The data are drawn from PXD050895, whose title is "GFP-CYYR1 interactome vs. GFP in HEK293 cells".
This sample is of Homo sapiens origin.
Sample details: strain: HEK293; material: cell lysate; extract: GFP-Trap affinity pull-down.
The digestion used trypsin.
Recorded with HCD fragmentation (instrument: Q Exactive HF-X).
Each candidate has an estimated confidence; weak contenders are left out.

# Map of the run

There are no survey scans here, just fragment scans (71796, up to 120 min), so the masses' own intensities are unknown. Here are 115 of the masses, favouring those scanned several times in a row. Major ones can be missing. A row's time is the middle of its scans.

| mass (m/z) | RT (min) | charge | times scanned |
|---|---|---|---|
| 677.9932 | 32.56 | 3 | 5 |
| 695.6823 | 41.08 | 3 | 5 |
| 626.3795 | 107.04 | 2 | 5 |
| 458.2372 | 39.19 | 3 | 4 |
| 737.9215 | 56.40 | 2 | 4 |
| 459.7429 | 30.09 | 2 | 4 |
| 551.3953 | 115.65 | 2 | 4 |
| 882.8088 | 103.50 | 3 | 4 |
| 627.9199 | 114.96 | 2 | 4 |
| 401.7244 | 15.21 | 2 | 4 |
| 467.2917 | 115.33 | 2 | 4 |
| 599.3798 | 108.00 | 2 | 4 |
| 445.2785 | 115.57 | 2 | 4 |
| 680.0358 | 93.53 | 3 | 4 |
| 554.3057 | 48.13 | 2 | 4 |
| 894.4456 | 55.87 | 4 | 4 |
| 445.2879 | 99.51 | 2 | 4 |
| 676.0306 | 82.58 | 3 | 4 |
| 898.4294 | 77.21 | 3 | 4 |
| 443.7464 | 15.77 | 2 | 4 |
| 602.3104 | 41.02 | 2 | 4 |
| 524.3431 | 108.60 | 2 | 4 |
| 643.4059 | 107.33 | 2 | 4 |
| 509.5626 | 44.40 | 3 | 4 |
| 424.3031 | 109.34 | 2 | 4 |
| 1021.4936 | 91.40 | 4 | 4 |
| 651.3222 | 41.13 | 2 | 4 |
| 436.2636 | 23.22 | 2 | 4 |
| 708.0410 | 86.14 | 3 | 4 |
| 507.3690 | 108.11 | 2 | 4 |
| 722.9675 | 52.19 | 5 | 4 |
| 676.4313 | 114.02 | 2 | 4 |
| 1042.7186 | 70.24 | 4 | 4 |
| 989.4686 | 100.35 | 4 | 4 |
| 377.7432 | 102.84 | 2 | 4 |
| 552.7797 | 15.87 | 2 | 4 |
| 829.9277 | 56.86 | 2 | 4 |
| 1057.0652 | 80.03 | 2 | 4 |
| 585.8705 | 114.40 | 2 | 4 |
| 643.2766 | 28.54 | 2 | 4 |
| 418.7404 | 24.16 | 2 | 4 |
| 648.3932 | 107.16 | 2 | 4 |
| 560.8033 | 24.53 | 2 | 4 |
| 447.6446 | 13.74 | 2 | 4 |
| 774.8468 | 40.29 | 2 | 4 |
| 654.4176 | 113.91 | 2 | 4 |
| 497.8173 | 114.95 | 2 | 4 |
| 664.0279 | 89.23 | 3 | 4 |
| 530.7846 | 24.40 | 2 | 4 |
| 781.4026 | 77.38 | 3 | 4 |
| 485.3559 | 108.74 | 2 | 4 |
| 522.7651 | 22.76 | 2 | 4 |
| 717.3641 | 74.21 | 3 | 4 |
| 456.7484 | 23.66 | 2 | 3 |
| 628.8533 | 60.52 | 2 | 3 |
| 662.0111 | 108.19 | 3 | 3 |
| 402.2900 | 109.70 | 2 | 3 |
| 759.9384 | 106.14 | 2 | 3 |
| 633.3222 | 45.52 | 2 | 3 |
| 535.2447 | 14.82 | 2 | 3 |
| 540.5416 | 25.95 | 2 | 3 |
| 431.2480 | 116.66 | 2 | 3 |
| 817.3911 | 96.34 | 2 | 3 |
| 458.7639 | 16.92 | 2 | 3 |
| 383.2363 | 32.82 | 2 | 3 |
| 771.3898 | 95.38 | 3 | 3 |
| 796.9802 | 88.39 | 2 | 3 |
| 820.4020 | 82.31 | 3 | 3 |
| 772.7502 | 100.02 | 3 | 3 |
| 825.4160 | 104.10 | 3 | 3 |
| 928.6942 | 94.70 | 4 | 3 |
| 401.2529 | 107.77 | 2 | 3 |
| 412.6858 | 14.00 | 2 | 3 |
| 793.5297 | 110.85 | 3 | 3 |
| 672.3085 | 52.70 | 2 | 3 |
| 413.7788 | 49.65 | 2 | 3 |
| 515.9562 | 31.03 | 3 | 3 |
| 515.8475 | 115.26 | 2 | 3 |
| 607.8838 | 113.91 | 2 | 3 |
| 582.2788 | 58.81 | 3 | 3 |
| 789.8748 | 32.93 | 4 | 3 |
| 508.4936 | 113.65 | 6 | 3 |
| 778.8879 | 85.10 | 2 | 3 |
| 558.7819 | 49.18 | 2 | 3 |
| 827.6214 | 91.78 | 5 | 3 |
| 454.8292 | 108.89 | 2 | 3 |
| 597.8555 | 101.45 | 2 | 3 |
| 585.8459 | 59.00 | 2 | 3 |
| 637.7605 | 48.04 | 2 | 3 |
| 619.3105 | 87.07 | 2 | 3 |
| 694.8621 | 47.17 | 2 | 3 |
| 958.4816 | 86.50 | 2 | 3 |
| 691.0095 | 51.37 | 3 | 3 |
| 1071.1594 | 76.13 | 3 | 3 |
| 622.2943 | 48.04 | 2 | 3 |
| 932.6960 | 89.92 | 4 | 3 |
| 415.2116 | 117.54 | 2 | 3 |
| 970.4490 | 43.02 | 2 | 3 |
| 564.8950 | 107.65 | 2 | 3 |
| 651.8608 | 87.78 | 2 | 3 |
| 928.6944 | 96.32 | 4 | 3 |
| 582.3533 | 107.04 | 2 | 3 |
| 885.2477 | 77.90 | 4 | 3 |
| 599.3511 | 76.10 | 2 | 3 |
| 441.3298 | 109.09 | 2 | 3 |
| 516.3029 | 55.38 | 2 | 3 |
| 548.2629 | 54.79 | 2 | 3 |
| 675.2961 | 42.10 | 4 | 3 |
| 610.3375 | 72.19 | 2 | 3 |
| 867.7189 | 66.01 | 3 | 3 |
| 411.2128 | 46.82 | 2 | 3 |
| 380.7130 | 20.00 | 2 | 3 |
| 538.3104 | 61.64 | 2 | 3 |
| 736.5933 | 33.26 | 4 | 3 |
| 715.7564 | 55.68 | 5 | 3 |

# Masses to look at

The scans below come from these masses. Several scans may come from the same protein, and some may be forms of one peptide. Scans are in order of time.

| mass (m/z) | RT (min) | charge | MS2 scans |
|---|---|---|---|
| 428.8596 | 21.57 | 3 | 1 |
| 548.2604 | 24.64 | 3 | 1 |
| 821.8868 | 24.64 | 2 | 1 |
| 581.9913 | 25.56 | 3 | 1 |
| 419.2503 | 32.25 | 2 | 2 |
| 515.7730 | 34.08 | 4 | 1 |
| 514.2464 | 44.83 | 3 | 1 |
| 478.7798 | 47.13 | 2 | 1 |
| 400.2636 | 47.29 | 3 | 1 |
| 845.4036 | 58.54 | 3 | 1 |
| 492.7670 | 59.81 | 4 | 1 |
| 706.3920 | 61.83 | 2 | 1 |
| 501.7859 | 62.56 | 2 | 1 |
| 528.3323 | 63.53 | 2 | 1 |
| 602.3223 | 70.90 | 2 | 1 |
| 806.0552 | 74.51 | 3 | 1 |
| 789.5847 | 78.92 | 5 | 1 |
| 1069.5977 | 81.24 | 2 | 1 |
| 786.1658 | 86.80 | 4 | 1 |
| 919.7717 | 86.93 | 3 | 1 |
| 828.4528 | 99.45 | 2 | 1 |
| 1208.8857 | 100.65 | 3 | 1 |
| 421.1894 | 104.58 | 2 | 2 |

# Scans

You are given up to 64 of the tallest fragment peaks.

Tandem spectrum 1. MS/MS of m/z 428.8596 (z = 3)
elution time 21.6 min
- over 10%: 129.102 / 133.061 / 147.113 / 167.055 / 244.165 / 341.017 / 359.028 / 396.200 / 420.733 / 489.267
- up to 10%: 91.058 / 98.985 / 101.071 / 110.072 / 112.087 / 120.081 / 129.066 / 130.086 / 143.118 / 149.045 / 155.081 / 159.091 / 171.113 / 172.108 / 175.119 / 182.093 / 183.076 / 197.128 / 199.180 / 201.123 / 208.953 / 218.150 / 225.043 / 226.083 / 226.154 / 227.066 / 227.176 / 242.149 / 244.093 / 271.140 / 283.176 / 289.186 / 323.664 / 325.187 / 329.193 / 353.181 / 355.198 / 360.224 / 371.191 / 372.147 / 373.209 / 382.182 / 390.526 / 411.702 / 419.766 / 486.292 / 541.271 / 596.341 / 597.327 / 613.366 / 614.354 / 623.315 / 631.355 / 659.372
Fragment assignments: no assignments
Putative peptide: none found

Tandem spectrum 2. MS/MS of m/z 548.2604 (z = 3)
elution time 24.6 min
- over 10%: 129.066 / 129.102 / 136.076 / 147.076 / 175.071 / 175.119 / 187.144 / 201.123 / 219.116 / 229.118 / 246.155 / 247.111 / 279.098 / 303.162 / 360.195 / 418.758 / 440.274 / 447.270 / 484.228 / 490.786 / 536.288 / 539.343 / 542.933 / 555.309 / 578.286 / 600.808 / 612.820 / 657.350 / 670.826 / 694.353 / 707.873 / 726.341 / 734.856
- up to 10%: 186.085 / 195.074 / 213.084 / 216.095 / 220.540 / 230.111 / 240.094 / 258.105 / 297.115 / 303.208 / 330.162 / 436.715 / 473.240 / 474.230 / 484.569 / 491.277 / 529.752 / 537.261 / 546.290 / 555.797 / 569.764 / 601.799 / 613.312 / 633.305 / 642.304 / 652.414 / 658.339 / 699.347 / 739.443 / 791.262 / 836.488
Fragment assignments: 147.076 [a2+], 175.071 [b2+], 175.119 [y1+], 578.286 [y10++], 633.305 [y11-H2O++], 670.826 [y12++], 726.341 [y13-NH3++], 734.856 [y13++]
Putative peptide: SSQGQPWRDQGPGSR (confidence 0.99)
From: Constitutive coactivator of peroxisome proliferator-activated receptor gamma (FAM120B, Q96EK7)

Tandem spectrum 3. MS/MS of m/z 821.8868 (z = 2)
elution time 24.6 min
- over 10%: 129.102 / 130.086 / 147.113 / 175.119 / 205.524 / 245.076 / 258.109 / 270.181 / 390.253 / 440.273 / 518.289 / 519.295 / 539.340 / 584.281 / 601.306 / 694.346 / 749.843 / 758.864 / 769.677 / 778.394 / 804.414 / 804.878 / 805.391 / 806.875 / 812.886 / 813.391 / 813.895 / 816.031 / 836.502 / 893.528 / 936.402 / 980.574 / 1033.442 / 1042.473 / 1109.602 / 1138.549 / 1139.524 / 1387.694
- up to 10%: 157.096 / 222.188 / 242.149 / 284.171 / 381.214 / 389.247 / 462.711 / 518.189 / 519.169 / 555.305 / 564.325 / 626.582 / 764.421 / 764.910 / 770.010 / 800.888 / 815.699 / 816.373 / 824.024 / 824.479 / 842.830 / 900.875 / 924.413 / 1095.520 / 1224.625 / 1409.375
Fragment assignments: 175.119 [y1+], 584.281 [y6-NH3+], 601.306 [y6+], 812.886 [p-H2O++], 813.391 [p-H2O++ iso1], 813.895 [p-H2O++ iso2], 1042.473 [b9+], 1138.549 [y10-NH3+]
Putative peptide: SSQGQPWRDQGPGSR (confidence 0.60)
From: Constitutive coactivator of peroxisome proliferator-activated receptor gamma (FAM120B, Q96EK7), if the peptide is right

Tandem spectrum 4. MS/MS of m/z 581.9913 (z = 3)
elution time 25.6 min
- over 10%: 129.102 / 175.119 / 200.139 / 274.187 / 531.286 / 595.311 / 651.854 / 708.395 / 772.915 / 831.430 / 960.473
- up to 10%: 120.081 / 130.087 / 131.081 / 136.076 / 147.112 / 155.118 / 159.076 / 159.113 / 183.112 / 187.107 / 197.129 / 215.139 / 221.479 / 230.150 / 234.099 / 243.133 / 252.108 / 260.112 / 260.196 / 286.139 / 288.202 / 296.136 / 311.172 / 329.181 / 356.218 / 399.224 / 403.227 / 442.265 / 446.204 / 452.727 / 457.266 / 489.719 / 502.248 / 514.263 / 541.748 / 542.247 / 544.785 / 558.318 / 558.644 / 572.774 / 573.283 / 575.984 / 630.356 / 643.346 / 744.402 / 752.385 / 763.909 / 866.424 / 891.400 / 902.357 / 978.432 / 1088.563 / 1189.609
Fragment assignments: 175.119 [y1+], 183.112 [b2-NH3+], 197.129 [int. LT-H2O], 200.139 [b2+], 215.139 [int. LT], 230.150 [int. TK], 243.133 [int. EI], 274.187 [y2+], 311.172 [b3-H2O+], 329.181 [b3+], 356.218 [int. EIL], 403.227 [y3+], 442.265 [b4+], 457.266 [b8++], 514.263 [y4-NH3+], 531.286 [y4+], 544.785 [y9++], 575.984 [p-H2O+++], 595.311 [y10++], 630.356 [y5+], 643.346 [y11-NH3++], 651.854 [y11++], 708.395 [y12++], 744.402 [y6+], 763.909 [y13-H2O++], 772.915 [y13++], 831.430 [y7+], 960.473 [y8+], 1088.563 [y9+], 1189.609 [y10+]
Putative peptide: AKEILTKESNVQEVR (confidence 0.99)
From: Serine/threonine-protein phosphatase 2A catalytic subunit alpha isoform (PPP2CA, P67775) (or a close relative)

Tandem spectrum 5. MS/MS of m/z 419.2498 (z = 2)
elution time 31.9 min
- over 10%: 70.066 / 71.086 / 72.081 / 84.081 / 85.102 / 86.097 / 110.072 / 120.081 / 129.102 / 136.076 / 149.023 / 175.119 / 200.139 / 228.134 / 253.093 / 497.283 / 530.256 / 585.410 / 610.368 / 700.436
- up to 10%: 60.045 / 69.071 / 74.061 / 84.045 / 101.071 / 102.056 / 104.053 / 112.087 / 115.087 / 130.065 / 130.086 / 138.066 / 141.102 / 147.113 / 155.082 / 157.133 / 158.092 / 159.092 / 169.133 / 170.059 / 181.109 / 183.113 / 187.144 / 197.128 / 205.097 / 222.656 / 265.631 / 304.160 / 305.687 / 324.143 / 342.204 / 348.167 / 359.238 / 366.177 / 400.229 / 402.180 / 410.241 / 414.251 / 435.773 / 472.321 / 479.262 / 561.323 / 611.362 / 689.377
Fragment assignments: 86.097 [immonium L/I], 110.072 [immonium H], 112.087 [immonium R-NH3], 158.092 [y1-NH3+], 175.119 [y1+], 253.093 [b2+], 342.204 [y6-NH3++], 348.167 [b3-H2O+], 359.238 [y3+], 366.177 [b3+], 410.241 [p-H2O++], 472.321 [y4+], 479.262 [b4+], 585.410 [y5+], 700.436 [y6+]
Putative peptide: HDLLLAR (confidence 0.99)
From: G-protein-signaling modulator 1 (GPSM1, Q86YR5)

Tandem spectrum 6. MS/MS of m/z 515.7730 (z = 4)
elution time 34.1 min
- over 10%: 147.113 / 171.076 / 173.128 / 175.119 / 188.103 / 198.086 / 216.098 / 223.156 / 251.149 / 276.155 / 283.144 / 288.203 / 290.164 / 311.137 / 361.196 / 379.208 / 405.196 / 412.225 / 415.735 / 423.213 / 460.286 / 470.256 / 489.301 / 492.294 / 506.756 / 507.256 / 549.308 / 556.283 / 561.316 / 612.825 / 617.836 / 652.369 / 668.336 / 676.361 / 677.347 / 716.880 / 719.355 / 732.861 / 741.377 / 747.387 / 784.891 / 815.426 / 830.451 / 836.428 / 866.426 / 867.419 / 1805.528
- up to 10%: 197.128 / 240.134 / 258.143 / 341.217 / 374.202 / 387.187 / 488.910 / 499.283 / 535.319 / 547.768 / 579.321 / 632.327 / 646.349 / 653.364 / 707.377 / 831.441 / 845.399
Fragment assignments: 175.119 [y1+], 188.103 [int. SQ-CO], 198.086 [int. SQ-H2O], 216.098 [int. SQ], 223.156 [a2+], 251.149 [b2+], 290.164 [b5++], 361.196 [b3-H2O+], 379.208 [b3+], 460.286 [y4+], 470.256 [y8++], 492.294 [b4+], 547.768 [y10-NH3++], 556.283 [y10++], 561.316 [b5-H2O+], 579.321 [b5+], 612.825 [y11++], 646.349 [y6+], 668.336 [y12-H2O++], 677.347 [y12++], 707.377 [b6+], 732.861 [y13-NH3++], 741.377 [y13++], 784.891 [y14++], 836.428 [b7+]
Putative peptide: HLQISQEIGDRHGELTAR (confidence 0.99)
From: G-protein-signaling modulator 1 (GPSM1, Q86YR5)
Likely interfering peptide: YFSNIEEK/2 at m/z 515.25, with 147.113 [y1+], 276.155 [y2+], 311.137 [b2+], 405.196 [y3+], 632.327 [y5+], 719.355 [y6+], 866.426 [y7+]

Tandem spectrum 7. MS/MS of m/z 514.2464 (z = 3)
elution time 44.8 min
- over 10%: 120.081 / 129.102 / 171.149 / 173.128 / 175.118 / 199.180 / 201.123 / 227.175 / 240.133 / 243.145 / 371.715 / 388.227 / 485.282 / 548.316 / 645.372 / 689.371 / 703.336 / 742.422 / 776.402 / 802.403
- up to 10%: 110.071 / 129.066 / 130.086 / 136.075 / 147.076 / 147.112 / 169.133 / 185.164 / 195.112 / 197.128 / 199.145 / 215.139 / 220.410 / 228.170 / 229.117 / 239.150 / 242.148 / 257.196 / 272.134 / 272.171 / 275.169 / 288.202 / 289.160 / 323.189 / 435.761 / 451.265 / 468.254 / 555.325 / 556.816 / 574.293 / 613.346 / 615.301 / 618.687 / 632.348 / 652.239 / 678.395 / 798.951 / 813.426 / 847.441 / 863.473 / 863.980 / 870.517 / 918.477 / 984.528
Fragment assignments: no assignments
Putative peptide: unidentified
Several fragments fit a peptide of similar m/z: VVKELEDLQKKPPPYLR/4 at m/z 513.80, with 175.118 [y1+], 199.145 [b2+], 288.202 [y2+], 451.265 [y3+], 548.316 [y4+], 645.372 [y5+], 742.422 [y6+], 870.517 [y7+]

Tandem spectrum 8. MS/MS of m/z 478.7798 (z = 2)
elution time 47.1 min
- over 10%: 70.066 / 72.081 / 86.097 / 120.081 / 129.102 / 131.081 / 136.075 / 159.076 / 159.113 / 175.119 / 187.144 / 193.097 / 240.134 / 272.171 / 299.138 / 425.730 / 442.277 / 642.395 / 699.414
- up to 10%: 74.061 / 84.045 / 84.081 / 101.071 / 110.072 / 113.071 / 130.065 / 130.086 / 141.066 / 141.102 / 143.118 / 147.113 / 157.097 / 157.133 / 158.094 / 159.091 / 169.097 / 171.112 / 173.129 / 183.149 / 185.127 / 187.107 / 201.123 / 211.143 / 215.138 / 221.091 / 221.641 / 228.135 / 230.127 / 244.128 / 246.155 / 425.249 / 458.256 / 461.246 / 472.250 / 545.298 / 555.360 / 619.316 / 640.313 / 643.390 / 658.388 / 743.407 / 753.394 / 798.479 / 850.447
Fragment assignments: 70.066 [immonium P], 72.081 [immonium V], 86.097 [immonium L/I], 129.102 [int. VG-CO], 131.081 [a2+], 141.066 [b2-H2O+], 143.118 [int. GL-CO], 157.097 [int. VG], 158.094 [y1-NH3+], 159.076 [b2+], 159.113 [int. SV-CO], 169.097 [int. SV-H2O], 171.112 [int. GL], 173.129 [int. SL-CO], 175.119 [y1+], 183.149 [int. LP-CO], 187.107 [int. SV], 201.123 [int. SL], 211.143 [int. LP], 240.134 [b3-H2O+], 244.128 [int. SVG], 425.249 [y4-NH3+], 442.277 [y4+], 555.360 [y5+], 642.395 [y6+], 699.414 [y7+], 798.479 [y8+]
Putative peptide: ASVGSLPGLR (confidence 0.99)
From: G-protein-signaling modulator 1 (GPSM1, Q86YR5)

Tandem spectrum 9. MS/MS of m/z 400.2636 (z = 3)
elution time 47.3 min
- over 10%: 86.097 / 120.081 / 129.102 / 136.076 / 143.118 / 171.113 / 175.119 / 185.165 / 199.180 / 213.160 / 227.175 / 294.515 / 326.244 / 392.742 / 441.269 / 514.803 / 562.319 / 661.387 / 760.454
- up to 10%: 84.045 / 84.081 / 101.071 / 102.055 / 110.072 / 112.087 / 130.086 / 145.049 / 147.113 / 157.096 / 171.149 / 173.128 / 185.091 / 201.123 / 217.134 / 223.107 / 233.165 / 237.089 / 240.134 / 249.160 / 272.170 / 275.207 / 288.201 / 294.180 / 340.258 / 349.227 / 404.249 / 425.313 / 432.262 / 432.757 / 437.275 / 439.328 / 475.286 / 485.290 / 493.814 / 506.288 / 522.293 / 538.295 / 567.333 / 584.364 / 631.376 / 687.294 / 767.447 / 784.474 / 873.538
Fragment assignments: 84.045 [immonium E-H2O], 84.081 [immonium K-NH3], 86.097 [immonium L/I], 102.055 [immonium E], 129.102 [y1-H2O+], 130.086 [y1-NH3+], 147.113 [y1+], 185.165 [a2+], 213.160 [b2+], 275.207 [y2+], 326.244 [b3+], 340.258 [int. LIL], 404.249 [y3+], 425.313 [int. ILVV], 437.275 [y8++], 439.328 [b4+], 475.286 [y4+], 493.814 [y9++], 562.319 [y5+], 661.387 [y6+], 760.454 [y7+], 873.538 [y8+]
Putative peptide: VLILVVSAEKK (confidence 0.99)
From: Diphosphomevalonate decarboxylase (MVD, P53602)

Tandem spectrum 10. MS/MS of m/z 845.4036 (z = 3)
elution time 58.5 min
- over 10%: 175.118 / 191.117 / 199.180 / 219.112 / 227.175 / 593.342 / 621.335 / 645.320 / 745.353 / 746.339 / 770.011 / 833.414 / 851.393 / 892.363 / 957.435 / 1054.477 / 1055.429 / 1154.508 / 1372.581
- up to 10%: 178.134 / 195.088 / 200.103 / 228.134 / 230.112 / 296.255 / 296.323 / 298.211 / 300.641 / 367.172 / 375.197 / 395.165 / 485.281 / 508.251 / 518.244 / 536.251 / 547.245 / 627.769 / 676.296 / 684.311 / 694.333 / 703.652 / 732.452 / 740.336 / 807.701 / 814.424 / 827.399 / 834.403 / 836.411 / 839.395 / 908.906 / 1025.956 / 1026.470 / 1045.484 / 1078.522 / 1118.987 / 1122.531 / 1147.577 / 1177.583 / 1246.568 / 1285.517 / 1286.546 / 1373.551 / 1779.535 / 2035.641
Fragment assignments: 175.118 [y1+], 195.088 [int. GH], 199.180 [a2+], 227.175 [b2+], 298.211 [b3+], 375.197 [y3+], 395.165 [int. AEGH], 593.342 [a6+], 621.335 [b6+], 645.320 [y10++], 745.353 [y12++], 770.011 [y20+++], 807.701 [y21+++], 833.414 [b8+], 839.395 [p-H2O+++], 851.393 [y14++], 908.906 [y15++], 957.435 [y16++], 1025.956 [y17++], 1045.484 [b10+], 1054.477 [y18++], 1118.987 [y19++], 1154.508 [y20++]
Putative peptide: LLAEGHPDPDAELQRMEQEAER (confidence 0.99)
From: RNA-binding protein 25 (RBM25, P49756)

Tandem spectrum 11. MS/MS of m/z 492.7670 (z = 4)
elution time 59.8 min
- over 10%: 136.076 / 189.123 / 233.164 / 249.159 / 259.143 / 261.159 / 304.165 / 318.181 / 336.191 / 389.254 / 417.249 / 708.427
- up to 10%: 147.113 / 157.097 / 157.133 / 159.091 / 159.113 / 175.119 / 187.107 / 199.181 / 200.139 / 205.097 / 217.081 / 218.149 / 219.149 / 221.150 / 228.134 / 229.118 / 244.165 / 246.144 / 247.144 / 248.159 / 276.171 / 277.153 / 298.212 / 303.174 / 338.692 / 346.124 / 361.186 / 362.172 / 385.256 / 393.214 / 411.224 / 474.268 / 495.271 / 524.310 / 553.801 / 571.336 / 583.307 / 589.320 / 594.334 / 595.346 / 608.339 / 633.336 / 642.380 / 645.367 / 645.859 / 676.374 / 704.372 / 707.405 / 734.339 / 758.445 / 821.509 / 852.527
Fragment assignments: 147.113 [y1+], 200.139 [y2-H2O+], 218.149 [y2+], 229.118 [b2+], 393.214 [b7-H2O++], 583.307 [y10++], 608.339 [y5+], 633.336 [b5+], 676.374 [a6+], 704.372 [b6+], 707.405 [y6+]
Putative peptide: LDRTFAVTDELVFKDAK (confidence 0.90)
From: Coiled-coil domain-containing protein 22 (CCDC22, O60826)
Likely interfering peptide: YLIALYTK/2 at m/z 492.79, with 248.159 [y2+], 277.153 [b2+], 411.224 [y3+], 524.310 [y4+], 595.346 [y5+], 708.427 [y6+], 821.509 [y7+]

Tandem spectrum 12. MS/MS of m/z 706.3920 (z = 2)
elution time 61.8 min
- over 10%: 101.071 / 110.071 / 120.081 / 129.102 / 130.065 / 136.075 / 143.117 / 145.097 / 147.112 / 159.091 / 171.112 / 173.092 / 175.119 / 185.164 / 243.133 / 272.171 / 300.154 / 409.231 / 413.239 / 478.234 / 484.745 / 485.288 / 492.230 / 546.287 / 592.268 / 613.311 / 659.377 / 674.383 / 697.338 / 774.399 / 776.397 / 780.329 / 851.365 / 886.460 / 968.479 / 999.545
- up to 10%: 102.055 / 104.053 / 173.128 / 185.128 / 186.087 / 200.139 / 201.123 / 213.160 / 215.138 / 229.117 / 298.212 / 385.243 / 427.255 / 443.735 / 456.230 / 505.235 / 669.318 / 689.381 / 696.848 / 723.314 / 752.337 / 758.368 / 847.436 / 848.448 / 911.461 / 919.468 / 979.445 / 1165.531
Fragment assignments: 102.055 [immonium E], 129.102 [y1-H2O+], 143.117 [a2+], 147.112 [y1+], 171.112 [b2+], 200.139 [y2-H2O+], 201.123 [y2-NH3+], 300.154 [b3+], 385.243 [a4+], 413.239 [b4+], 443.735 [y9++], 674.383 [y7+], 886.460 [y9+], 999.545 [y10+]
Putative peptide: AVELLPDGTANLAK (confidence 0.90)
From: Coiled-coil domain-containing protein 22 (CCDC22, O60826)

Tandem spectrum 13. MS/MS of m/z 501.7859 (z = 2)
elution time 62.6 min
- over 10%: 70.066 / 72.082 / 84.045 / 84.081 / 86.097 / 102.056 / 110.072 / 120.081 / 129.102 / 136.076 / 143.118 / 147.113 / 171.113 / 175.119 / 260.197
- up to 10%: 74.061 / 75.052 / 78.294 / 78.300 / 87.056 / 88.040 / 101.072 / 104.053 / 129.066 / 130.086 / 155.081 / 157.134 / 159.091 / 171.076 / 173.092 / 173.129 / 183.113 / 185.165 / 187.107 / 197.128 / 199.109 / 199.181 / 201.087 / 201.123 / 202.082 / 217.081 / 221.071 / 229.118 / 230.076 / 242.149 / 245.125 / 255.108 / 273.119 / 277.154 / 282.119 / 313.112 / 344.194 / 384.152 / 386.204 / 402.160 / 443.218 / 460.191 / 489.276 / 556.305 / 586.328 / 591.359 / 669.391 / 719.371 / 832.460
Fragment assignments: 72.082 [immonium V], 84.081 [immonium K-NH3], 86.097 [immonium L/I], 88.040 [immonium D], 129.102 [y1-H2O+], 130.086 [y1-NH3+], 143.118 [a2+], 147.113 [y1+], 171.113 [b2+], 242.149 [int. AGI], 260.197 [y2+], 719.371 [y7+], 832.460 [y8+]
Putative peptide: AVIDCAGILK (confidence 0.90)
From: Nuclear factor of activated T-cells, cytoplasmic 1 (NFATC1, O95644)

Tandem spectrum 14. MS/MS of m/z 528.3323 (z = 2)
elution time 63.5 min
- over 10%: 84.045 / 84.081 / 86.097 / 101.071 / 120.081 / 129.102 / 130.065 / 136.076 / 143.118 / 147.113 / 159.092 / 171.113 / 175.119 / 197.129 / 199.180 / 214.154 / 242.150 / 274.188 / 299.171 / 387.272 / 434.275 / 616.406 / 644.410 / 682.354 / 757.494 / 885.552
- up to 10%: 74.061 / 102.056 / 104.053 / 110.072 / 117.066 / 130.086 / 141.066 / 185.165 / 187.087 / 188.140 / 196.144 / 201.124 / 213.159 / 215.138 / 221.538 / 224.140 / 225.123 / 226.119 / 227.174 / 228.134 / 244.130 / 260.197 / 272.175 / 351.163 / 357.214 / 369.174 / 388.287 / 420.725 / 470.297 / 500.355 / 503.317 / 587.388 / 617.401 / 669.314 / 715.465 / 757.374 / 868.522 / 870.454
Fragment assignments: 84.045 [immonium Q-NH3], 86.097 [immonium L/I], 101.071 [immonium Q], 143.118 [a2+], 171.113 [b2+], 175.119 [y1+], 185.165 [int. LV-CO], 199.180 [int. LL-CO], 201.124 [int. SL], 213.159 [int. LV], 214.154 [int. QL-CO], 227.174 [int. LL], 228.134 [int. VQ], 242.150 [int. QL], 274.188 [y2+], 299.171 [b3+], 387.272 [y3+], 434.275 [y8-H2O++], 500.355 [y4+], 587.388 [y5+], 644.410 [y6+], 757.494 [y7+], 868.522 [y8-NH3+], 885.552 [y8+]
Putative peptide: AVQLGSLLVR (confidence 0.99)
From: Constitutive coactivator of peroxisome proliferator-activated receptor gamma (FAM120B, Q96EK7)

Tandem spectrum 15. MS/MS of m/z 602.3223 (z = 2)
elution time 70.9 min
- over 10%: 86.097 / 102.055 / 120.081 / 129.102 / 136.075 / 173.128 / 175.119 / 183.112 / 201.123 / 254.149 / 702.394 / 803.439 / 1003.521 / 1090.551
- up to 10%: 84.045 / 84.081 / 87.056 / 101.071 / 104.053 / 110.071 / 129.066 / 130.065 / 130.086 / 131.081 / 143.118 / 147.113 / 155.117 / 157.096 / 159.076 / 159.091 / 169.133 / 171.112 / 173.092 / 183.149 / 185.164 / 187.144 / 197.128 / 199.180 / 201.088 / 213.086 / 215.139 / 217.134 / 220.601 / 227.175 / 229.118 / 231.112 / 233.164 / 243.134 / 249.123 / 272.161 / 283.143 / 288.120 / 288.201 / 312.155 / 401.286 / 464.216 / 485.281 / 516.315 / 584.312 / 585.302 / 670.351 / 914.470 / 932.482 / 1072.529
Fragment assignments: 84.045 [immonium E-H2O], 86.097 [immonium L/I], 102.055 [immonium E], 131.081 [int. SA-CO], 159.076 [int. SA], 159.091 [immonium W], 173.092 [int. AE-CO], 173.128 [a2+], 175.119 [y1+], 183.112 [b2-H2O+], 199.180 [int. LL-CO], 201.088 [int. AE], 201.123 [b2+], 227.175 [int. LL], 229.118 [int. DL], 254.149 [b3-H2O+], 272.161 [b3+], 288.120 [int. SAE], 288.201 [y2+], 401.286 [y3+], 516.315 [y4+], 702.394 [y5+], 803.439 [y6+], 914.470 [y7-H2O+], 932.482 [y7+], 1003.521 [y8+], 1090.551 [y9+]
Putative peptide: LSAETWDLLR (confidence 0.99)
From: G-protein-signaling modulator 1 (GPSM1, Q86YR5)

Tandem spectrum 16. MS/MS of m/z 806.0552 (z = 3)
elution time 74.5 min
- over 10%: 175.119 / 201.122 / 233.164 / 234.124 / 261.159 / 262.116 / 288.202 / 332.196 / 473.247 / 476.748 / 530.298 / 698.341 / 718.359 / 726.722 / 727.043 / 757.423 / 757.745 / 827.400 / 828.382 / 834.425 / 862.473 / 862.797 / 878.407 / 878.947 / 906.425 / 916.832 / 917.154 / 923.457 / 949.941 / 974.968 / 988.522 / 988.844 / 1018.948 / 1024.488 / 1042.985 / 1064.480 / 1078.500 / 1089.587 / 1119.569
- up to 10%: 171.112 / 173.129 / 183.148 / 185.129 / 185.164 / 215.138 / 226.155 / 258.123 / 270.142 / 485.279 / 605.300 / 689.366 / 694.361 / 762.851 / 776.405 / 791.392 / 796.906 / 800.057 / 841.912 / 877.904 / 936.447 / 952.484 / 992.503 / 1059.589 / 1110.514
Fragment assignments: 175.119 [y1+], 185.129 [int. LA], 233.164 [a2+], 258.123 [int. AW], 261.159 [b2+], 332.196 [b3+], 473.247 [y4+], 476.748 [y8++], 605.300 [b5+], 698.341 [y11++], 800.057 [p-H2O+++], 828.382 [y13++], 906.425 [y15++], 949.941 [y16++], 952.484 [y8+], 1042.985 [y17++], 1078.500 [y18++]
Putative peptide: FLAWSGVMEWQEPRPEPNSR (confidence 0.99)
From: Prostate tumor-overexpressed gene 1 protein (PTOV1, Q86YD1)

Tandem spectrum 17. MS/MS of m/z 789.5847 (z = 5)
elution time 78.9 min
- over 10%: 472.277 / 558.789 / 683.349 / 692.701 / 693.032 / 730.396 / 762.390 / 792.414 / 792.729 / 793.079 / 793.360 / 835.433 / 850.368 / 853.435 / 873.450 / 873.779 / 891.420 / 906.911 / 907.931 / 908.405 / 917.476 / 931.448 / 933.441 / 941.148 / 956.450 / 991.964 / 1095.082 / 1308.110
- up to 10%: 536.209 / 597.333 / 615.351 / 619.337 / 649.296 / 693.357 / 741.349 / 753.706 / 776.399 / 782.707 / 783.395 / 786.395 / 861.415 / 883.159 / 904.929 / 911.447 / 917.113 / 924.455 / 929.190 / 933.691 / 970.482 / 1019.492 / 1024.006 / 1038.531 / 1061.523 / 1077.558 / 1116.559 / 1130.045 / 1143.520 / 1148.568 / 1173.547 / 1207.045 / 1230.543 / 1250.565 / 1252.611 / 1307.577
Fragment assignments: 536.209 [y4+], 558.789 [y9++], 649.296 [y5+], 741.349 [b14-H2O++], 753.706 [y19+++], 762.390 [y6+], 782.707 [y20+++], 853.435 [y22+++], 891.420 [y7+], 1024.006 [y17++], 1061.523 [b29+++], 1116.559 [y9+], 1130.045 [y19++], 1173.547 [y20++]
Putative peptide: TLNSSAASQHPEYLVSPDPEHLEPIDPKELLEECR (confidence 0.90)
From: Nocturnin (NOCT, Q9UK39)

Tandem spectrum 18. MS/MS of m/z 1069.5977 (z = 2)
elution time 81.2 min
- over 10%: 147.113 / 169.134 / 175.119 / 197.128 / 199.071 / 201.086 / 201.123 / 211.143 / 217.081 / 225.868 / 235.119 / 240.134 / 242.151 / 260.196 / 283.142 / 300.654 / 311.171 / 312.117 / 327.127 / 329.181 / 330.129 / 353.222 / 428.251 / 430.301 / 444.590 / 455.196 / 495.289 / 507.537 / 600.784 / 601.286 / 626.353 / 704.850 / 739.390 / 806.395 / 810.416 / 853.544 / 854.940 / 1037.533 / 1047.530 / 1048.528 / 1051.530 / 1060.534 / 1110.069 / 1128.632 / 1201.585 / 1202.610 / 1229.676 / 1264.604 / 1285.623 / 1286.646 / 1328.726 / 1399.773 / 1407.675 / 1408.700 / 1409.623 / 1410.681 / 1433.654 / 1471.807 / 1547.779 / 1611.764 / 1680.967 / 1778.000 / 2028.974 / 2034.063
Fragment assignments: 147.113 [y1+], 201.086 [b2+], 260.196 [y2+], 311.171 [int. PVN], 312.117 [b3-H2O+], 330.129 [b3+], 430.301 [y4+], 495.289 [int. PVNIA], 739.390 [b7+], 810.416 [b8+], 853.544 [y8+], 854.940 [b17++], 1128.632 [y11+], 1229.676 [y12+], 1285.623 [b13+], 1328.726 [y13+], 1399.773 [y14+], 1680.967 [y17+]
Putative peptide: (ac)-ASEKPLAAVTCTAPVNIAVIK (confidence 0.99)
From: Diphosphomevalonate decarboxylase (MVD, P53602)

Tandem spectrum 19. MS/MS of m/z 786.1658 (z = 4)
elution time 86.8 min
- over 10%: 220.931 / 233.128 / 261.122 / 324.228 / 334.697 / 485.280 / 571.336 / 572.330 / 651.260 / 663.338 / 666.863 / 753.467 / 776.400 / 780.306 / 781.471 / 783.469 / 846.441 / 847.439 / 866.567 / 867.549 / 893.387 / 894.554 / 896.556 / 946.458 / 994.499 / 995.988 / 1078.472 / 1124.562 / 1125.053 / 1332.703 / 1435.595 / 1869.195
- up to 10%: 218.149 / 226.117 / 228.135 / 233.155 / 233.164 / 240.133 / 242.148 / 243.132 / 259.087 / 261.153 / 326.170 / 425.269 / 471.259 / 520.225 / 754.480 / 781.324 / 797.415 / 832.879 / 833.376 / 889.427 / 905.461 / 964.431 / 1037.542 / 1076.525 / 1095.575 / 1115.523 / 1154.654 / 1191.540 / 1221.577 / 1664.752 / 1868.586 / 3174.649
Fragment assignments: 228.135 [int. IN], 233.128 [int. PY-CO], 243.132 [int. IE], 261.122 [int. PY], 324.228 [int. PLI], 334.697 [b6++], 471.259 [int. IPYP], 520.225 [y4+], 571.336 [b5+], 651.260 [y5+], 663.338 [y17+++], 780.306 [y6+], 781.471 [b7+], 832.879 [y14++], 833.376 [y14++ iso1], 889.427 [y15++], 893.387 [y7+], 894.554 [b8+], 964.431 [y8+], 994.499 [y17++], 1078.472 [y9+], 1124.562 [y19++], 1154.654 [b10+], 1191.540 [y10+], 1664.752 [y14+]
Putative peptide: RFPVAPLIPYPLITKEDINAIEMEEDK (confidence 0.99)
From: RNA-binding protein 25 (RBM25, P49756)

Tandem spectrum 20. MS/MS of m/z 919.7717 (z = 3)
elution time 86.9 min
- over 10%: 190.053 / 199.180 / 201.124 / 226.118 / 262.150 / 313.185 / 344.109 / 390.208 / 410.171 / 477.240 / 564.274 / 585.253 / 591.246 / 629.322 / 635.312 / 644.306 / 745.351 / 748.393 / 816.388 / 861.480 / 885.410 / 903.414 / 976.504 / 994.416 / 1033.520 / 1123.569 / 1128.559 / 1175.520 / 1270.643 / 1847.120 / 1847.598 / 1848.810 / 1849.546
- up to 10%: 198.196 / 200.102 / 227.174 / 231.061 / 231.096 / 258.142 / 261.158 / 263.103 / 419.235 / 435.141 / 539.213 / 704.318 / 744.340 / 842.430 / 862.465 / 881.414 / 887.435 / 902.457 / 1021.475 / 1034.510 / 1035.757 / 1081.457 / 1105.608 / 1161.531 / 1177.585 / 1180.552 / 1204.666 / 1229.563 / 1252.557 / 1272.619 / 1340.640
Fragment assignments: 199.180 [int. LI-CO], 200.102 [int. AQ], 226.118 [int. QP], 227.174 [int. LI], 231.096 [int. TE], 262.150 [y2+], 263.103 [int. FD], 313.185 [b3+], 390.208 [y3+], 410.171 [int. FFD], 477.240 [y4+], 539.213 [int. EFFD], 564.274 [y5+], 585.253 [int. PQTEE], 591.246 [int. PSM(ox)TAS], 635.312 [y6+], 644.306 [b6+], 745.351 [b7+], 748.393 [y7+], 816.388 [b8+], 861.480 [y8+], 885.410 [b9-H2O+], 903.414 [b9+], 976.504 [y9+], 1123.569 [y10+], 1229.563 [b12+], 1270.643 [y11+]
Putative peptide: IAQPSM(ox)TASPQTEEFFDLIASSQSR (confidence 0.99)
From: G-protein-signaling modulator 1 (GPSM1, Q86YR5)

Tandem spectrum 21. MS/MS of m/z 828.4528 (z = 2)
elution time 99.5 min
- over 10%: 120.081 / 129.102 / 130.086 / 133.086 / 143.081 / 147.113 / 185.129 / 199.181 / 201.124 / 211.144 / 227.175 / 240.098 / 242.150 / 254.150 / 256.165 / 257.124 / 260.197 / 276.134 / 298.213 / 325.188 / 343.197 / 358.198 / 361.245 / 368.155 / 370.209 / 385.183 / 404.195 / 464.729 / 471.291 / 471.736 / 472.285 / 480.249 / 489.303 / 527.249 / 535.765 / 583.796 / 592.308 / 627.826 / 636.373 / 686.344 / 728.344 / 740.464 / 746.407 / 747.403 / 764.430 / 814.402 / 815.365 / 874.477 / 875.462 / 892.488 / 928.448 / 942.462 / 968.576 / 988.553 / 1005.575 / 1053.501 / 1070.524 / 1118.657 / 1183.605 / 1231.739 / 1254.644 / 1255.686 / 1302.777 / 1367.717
Compared with scan 15, this peptide measures about 452.26 Da heavier. The peaks in common include scan 15's b2+. Moved by the same mass: that scan's y2+ to 740.464 (y6+ here), y4+ to 968.576 (y8+ here), y6+ to 1255.686 (y10+ here).
Fragment assignments: 201.124 [b2+], 254.150 [b3-H2O+], 358.198 [y3+], 740.464 [y6+], 746.407 [b13-NH3++], 968.576 [y8+], 1255.686 [y10+], 1367.717 [y11-NH3+]
Putative peptide: LSAETWDLLRLPLE (confidence 0.65)
From: G-protein-signaling modulator 1 (GPSM1, Q86YR5), if the peptide is right

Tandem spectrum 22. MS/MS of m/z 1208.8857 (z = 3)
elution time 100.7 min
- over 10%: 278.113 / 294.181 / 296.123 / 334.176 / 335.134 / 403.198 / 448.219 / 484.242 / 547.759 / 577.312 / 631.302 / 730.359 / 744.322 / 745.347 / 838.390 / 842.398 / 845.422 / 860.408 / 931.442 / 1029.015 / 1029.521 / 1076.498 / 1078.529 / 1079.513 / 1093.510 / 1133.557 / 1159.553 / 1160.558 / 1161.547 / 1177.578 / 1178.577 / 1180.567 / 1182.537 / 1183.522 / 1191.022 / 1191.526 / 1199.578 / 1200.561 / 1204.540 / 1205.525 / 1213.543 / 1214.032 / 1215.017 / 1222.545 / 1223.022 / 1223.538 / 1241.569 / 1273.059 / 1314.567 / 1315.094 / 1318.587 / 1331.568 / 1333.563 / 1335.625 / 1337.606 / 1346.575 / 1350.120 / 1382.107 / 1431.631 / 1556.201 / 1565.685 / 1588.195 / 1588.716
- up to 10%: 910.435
Fragment assignments: no assignments
Putative peptide: unknown

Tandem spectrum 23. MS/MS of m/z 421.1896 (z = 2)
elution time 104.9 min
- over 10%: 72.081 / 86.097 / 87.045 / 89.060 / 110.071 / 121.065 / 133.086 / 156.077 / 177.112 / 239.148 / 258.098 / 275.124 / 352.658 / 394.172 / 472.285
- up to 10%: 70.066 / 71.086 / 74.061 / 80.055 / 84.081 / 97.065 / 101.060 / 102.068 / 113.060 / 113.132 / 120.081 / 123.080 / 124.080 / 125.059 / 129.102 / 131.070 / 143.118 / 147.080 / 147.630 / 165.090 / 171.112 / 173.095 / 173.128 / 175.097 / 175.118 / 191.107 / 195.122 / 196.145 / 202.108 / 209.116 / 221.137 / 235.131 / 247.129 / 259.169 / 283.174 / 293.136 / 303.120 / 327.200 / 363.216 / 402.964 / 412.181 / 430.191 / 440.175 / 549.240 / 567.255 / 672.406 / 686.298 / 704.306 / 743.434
Fragment assignments: no assignments
Putative peptide: unassigned

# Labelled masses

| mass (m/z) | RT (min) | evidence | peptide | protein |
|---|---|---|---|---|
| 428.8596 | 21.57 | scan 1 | unassigned | - |
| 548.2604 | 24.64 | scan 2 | SSQGQPWRDQGPGSR | FAM120B |
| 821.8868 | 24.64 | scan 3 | SSQGQPWRDQGPGSR (uncertain) | FAM120B, if the peptide is right |
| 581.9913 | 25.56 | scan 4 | AKEILTKESNVQEVR | PPP2CA (or a close relative) |
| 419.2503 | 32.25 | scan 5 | HDLLLAR | GPSM1 |
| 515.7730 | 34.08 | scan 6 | HLQISQEIGDRHGELTAR | GPSM1 |
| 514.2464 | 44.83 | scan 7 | unassigned | - |
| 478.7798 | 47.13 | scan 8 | ASVGSLPGLR | GPSM1 |
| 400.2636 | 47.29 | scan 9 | VLILVVSAEKK | MVD |
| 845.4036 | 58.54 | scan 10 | LLAEGHPDPDAELQRMEQEAER | RBM25 |
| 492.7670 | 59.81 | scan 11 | LDRTFAVTDELVFKDAK | CCDC22 |
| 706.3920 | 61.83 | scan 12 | AVELLPDGTANLAK | CCDC22 |
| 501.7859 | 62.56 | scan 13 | AVIDCAGILK | NFATC1 |
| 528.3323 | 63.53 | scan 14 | AVQLGSLLVR | FAM120B |
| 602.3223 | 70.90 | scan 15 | LSAETWDLLR | GPSM1 |
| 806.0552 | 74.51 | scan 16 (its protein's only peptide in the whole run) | FLAWSGVMEWQEPRPEPNSR | PTOV1 (rests on one peptide) |
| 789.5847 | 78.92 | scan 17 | TLNSSAASQHPEYLVSPDPEHLEPIDPKELLEECR | NOCT |
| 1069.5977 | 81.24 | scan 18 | (ac)-ASEKPLAAVTCTAPVNIAVIK | MVD |
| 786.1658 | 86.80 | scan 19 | RFPVAPLIPYPLITKEDINAIEMEEDK | RBM25 |
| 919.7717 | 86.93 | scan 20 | IAQPSM(ox)TASPQTEEFFDLIASSQSR | GPSM1 |
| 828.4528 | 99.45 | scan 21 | LSAETWDLLRLPLE (uncertain) | GPSM1, if the peptide is right |
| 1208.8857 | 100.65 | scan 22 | unassigned | - |
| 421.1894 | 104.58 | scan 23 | unassigned | - |

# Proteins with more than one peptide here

- Scans 2 and 14: 2 peptides of Constitutive coactivator of peroxisome proliferator-activated receptor gamma (FAM120B, Q96EK7). These scans cover residues 769-778 and 886-900 of its 910 residues. Scan 3 may belong here too.
- Scans 5, 6, 8, 15 and 20: 5 peptides of G-protein-signaling modulator 1 (GPSM1, Q86YR5). These scans cover residues 91-97, 355-372, 412-421, 537-561 and 568-577 of its 675 residues. Scan 21 may belong here too.
- Scans 9 and 18: 2 peptides of Diphosphomevalonate decarboxylase (MVD, P53602). These scans cover residues 2-22 and 197-207 of its 400 residues.
- Scans 10 and 19: 2 peptides of RNA-binding protein 25 (RBM25, P49756). These scans cover residues 247-273 and 550-571 of its 843 residues.
- Scans 11 and 12: 2 peptides of Coiled-coil domain-containing protein 22 (CCDC22, O60826). These scans cover residues 389-402 and 532-548 of its 627 residues.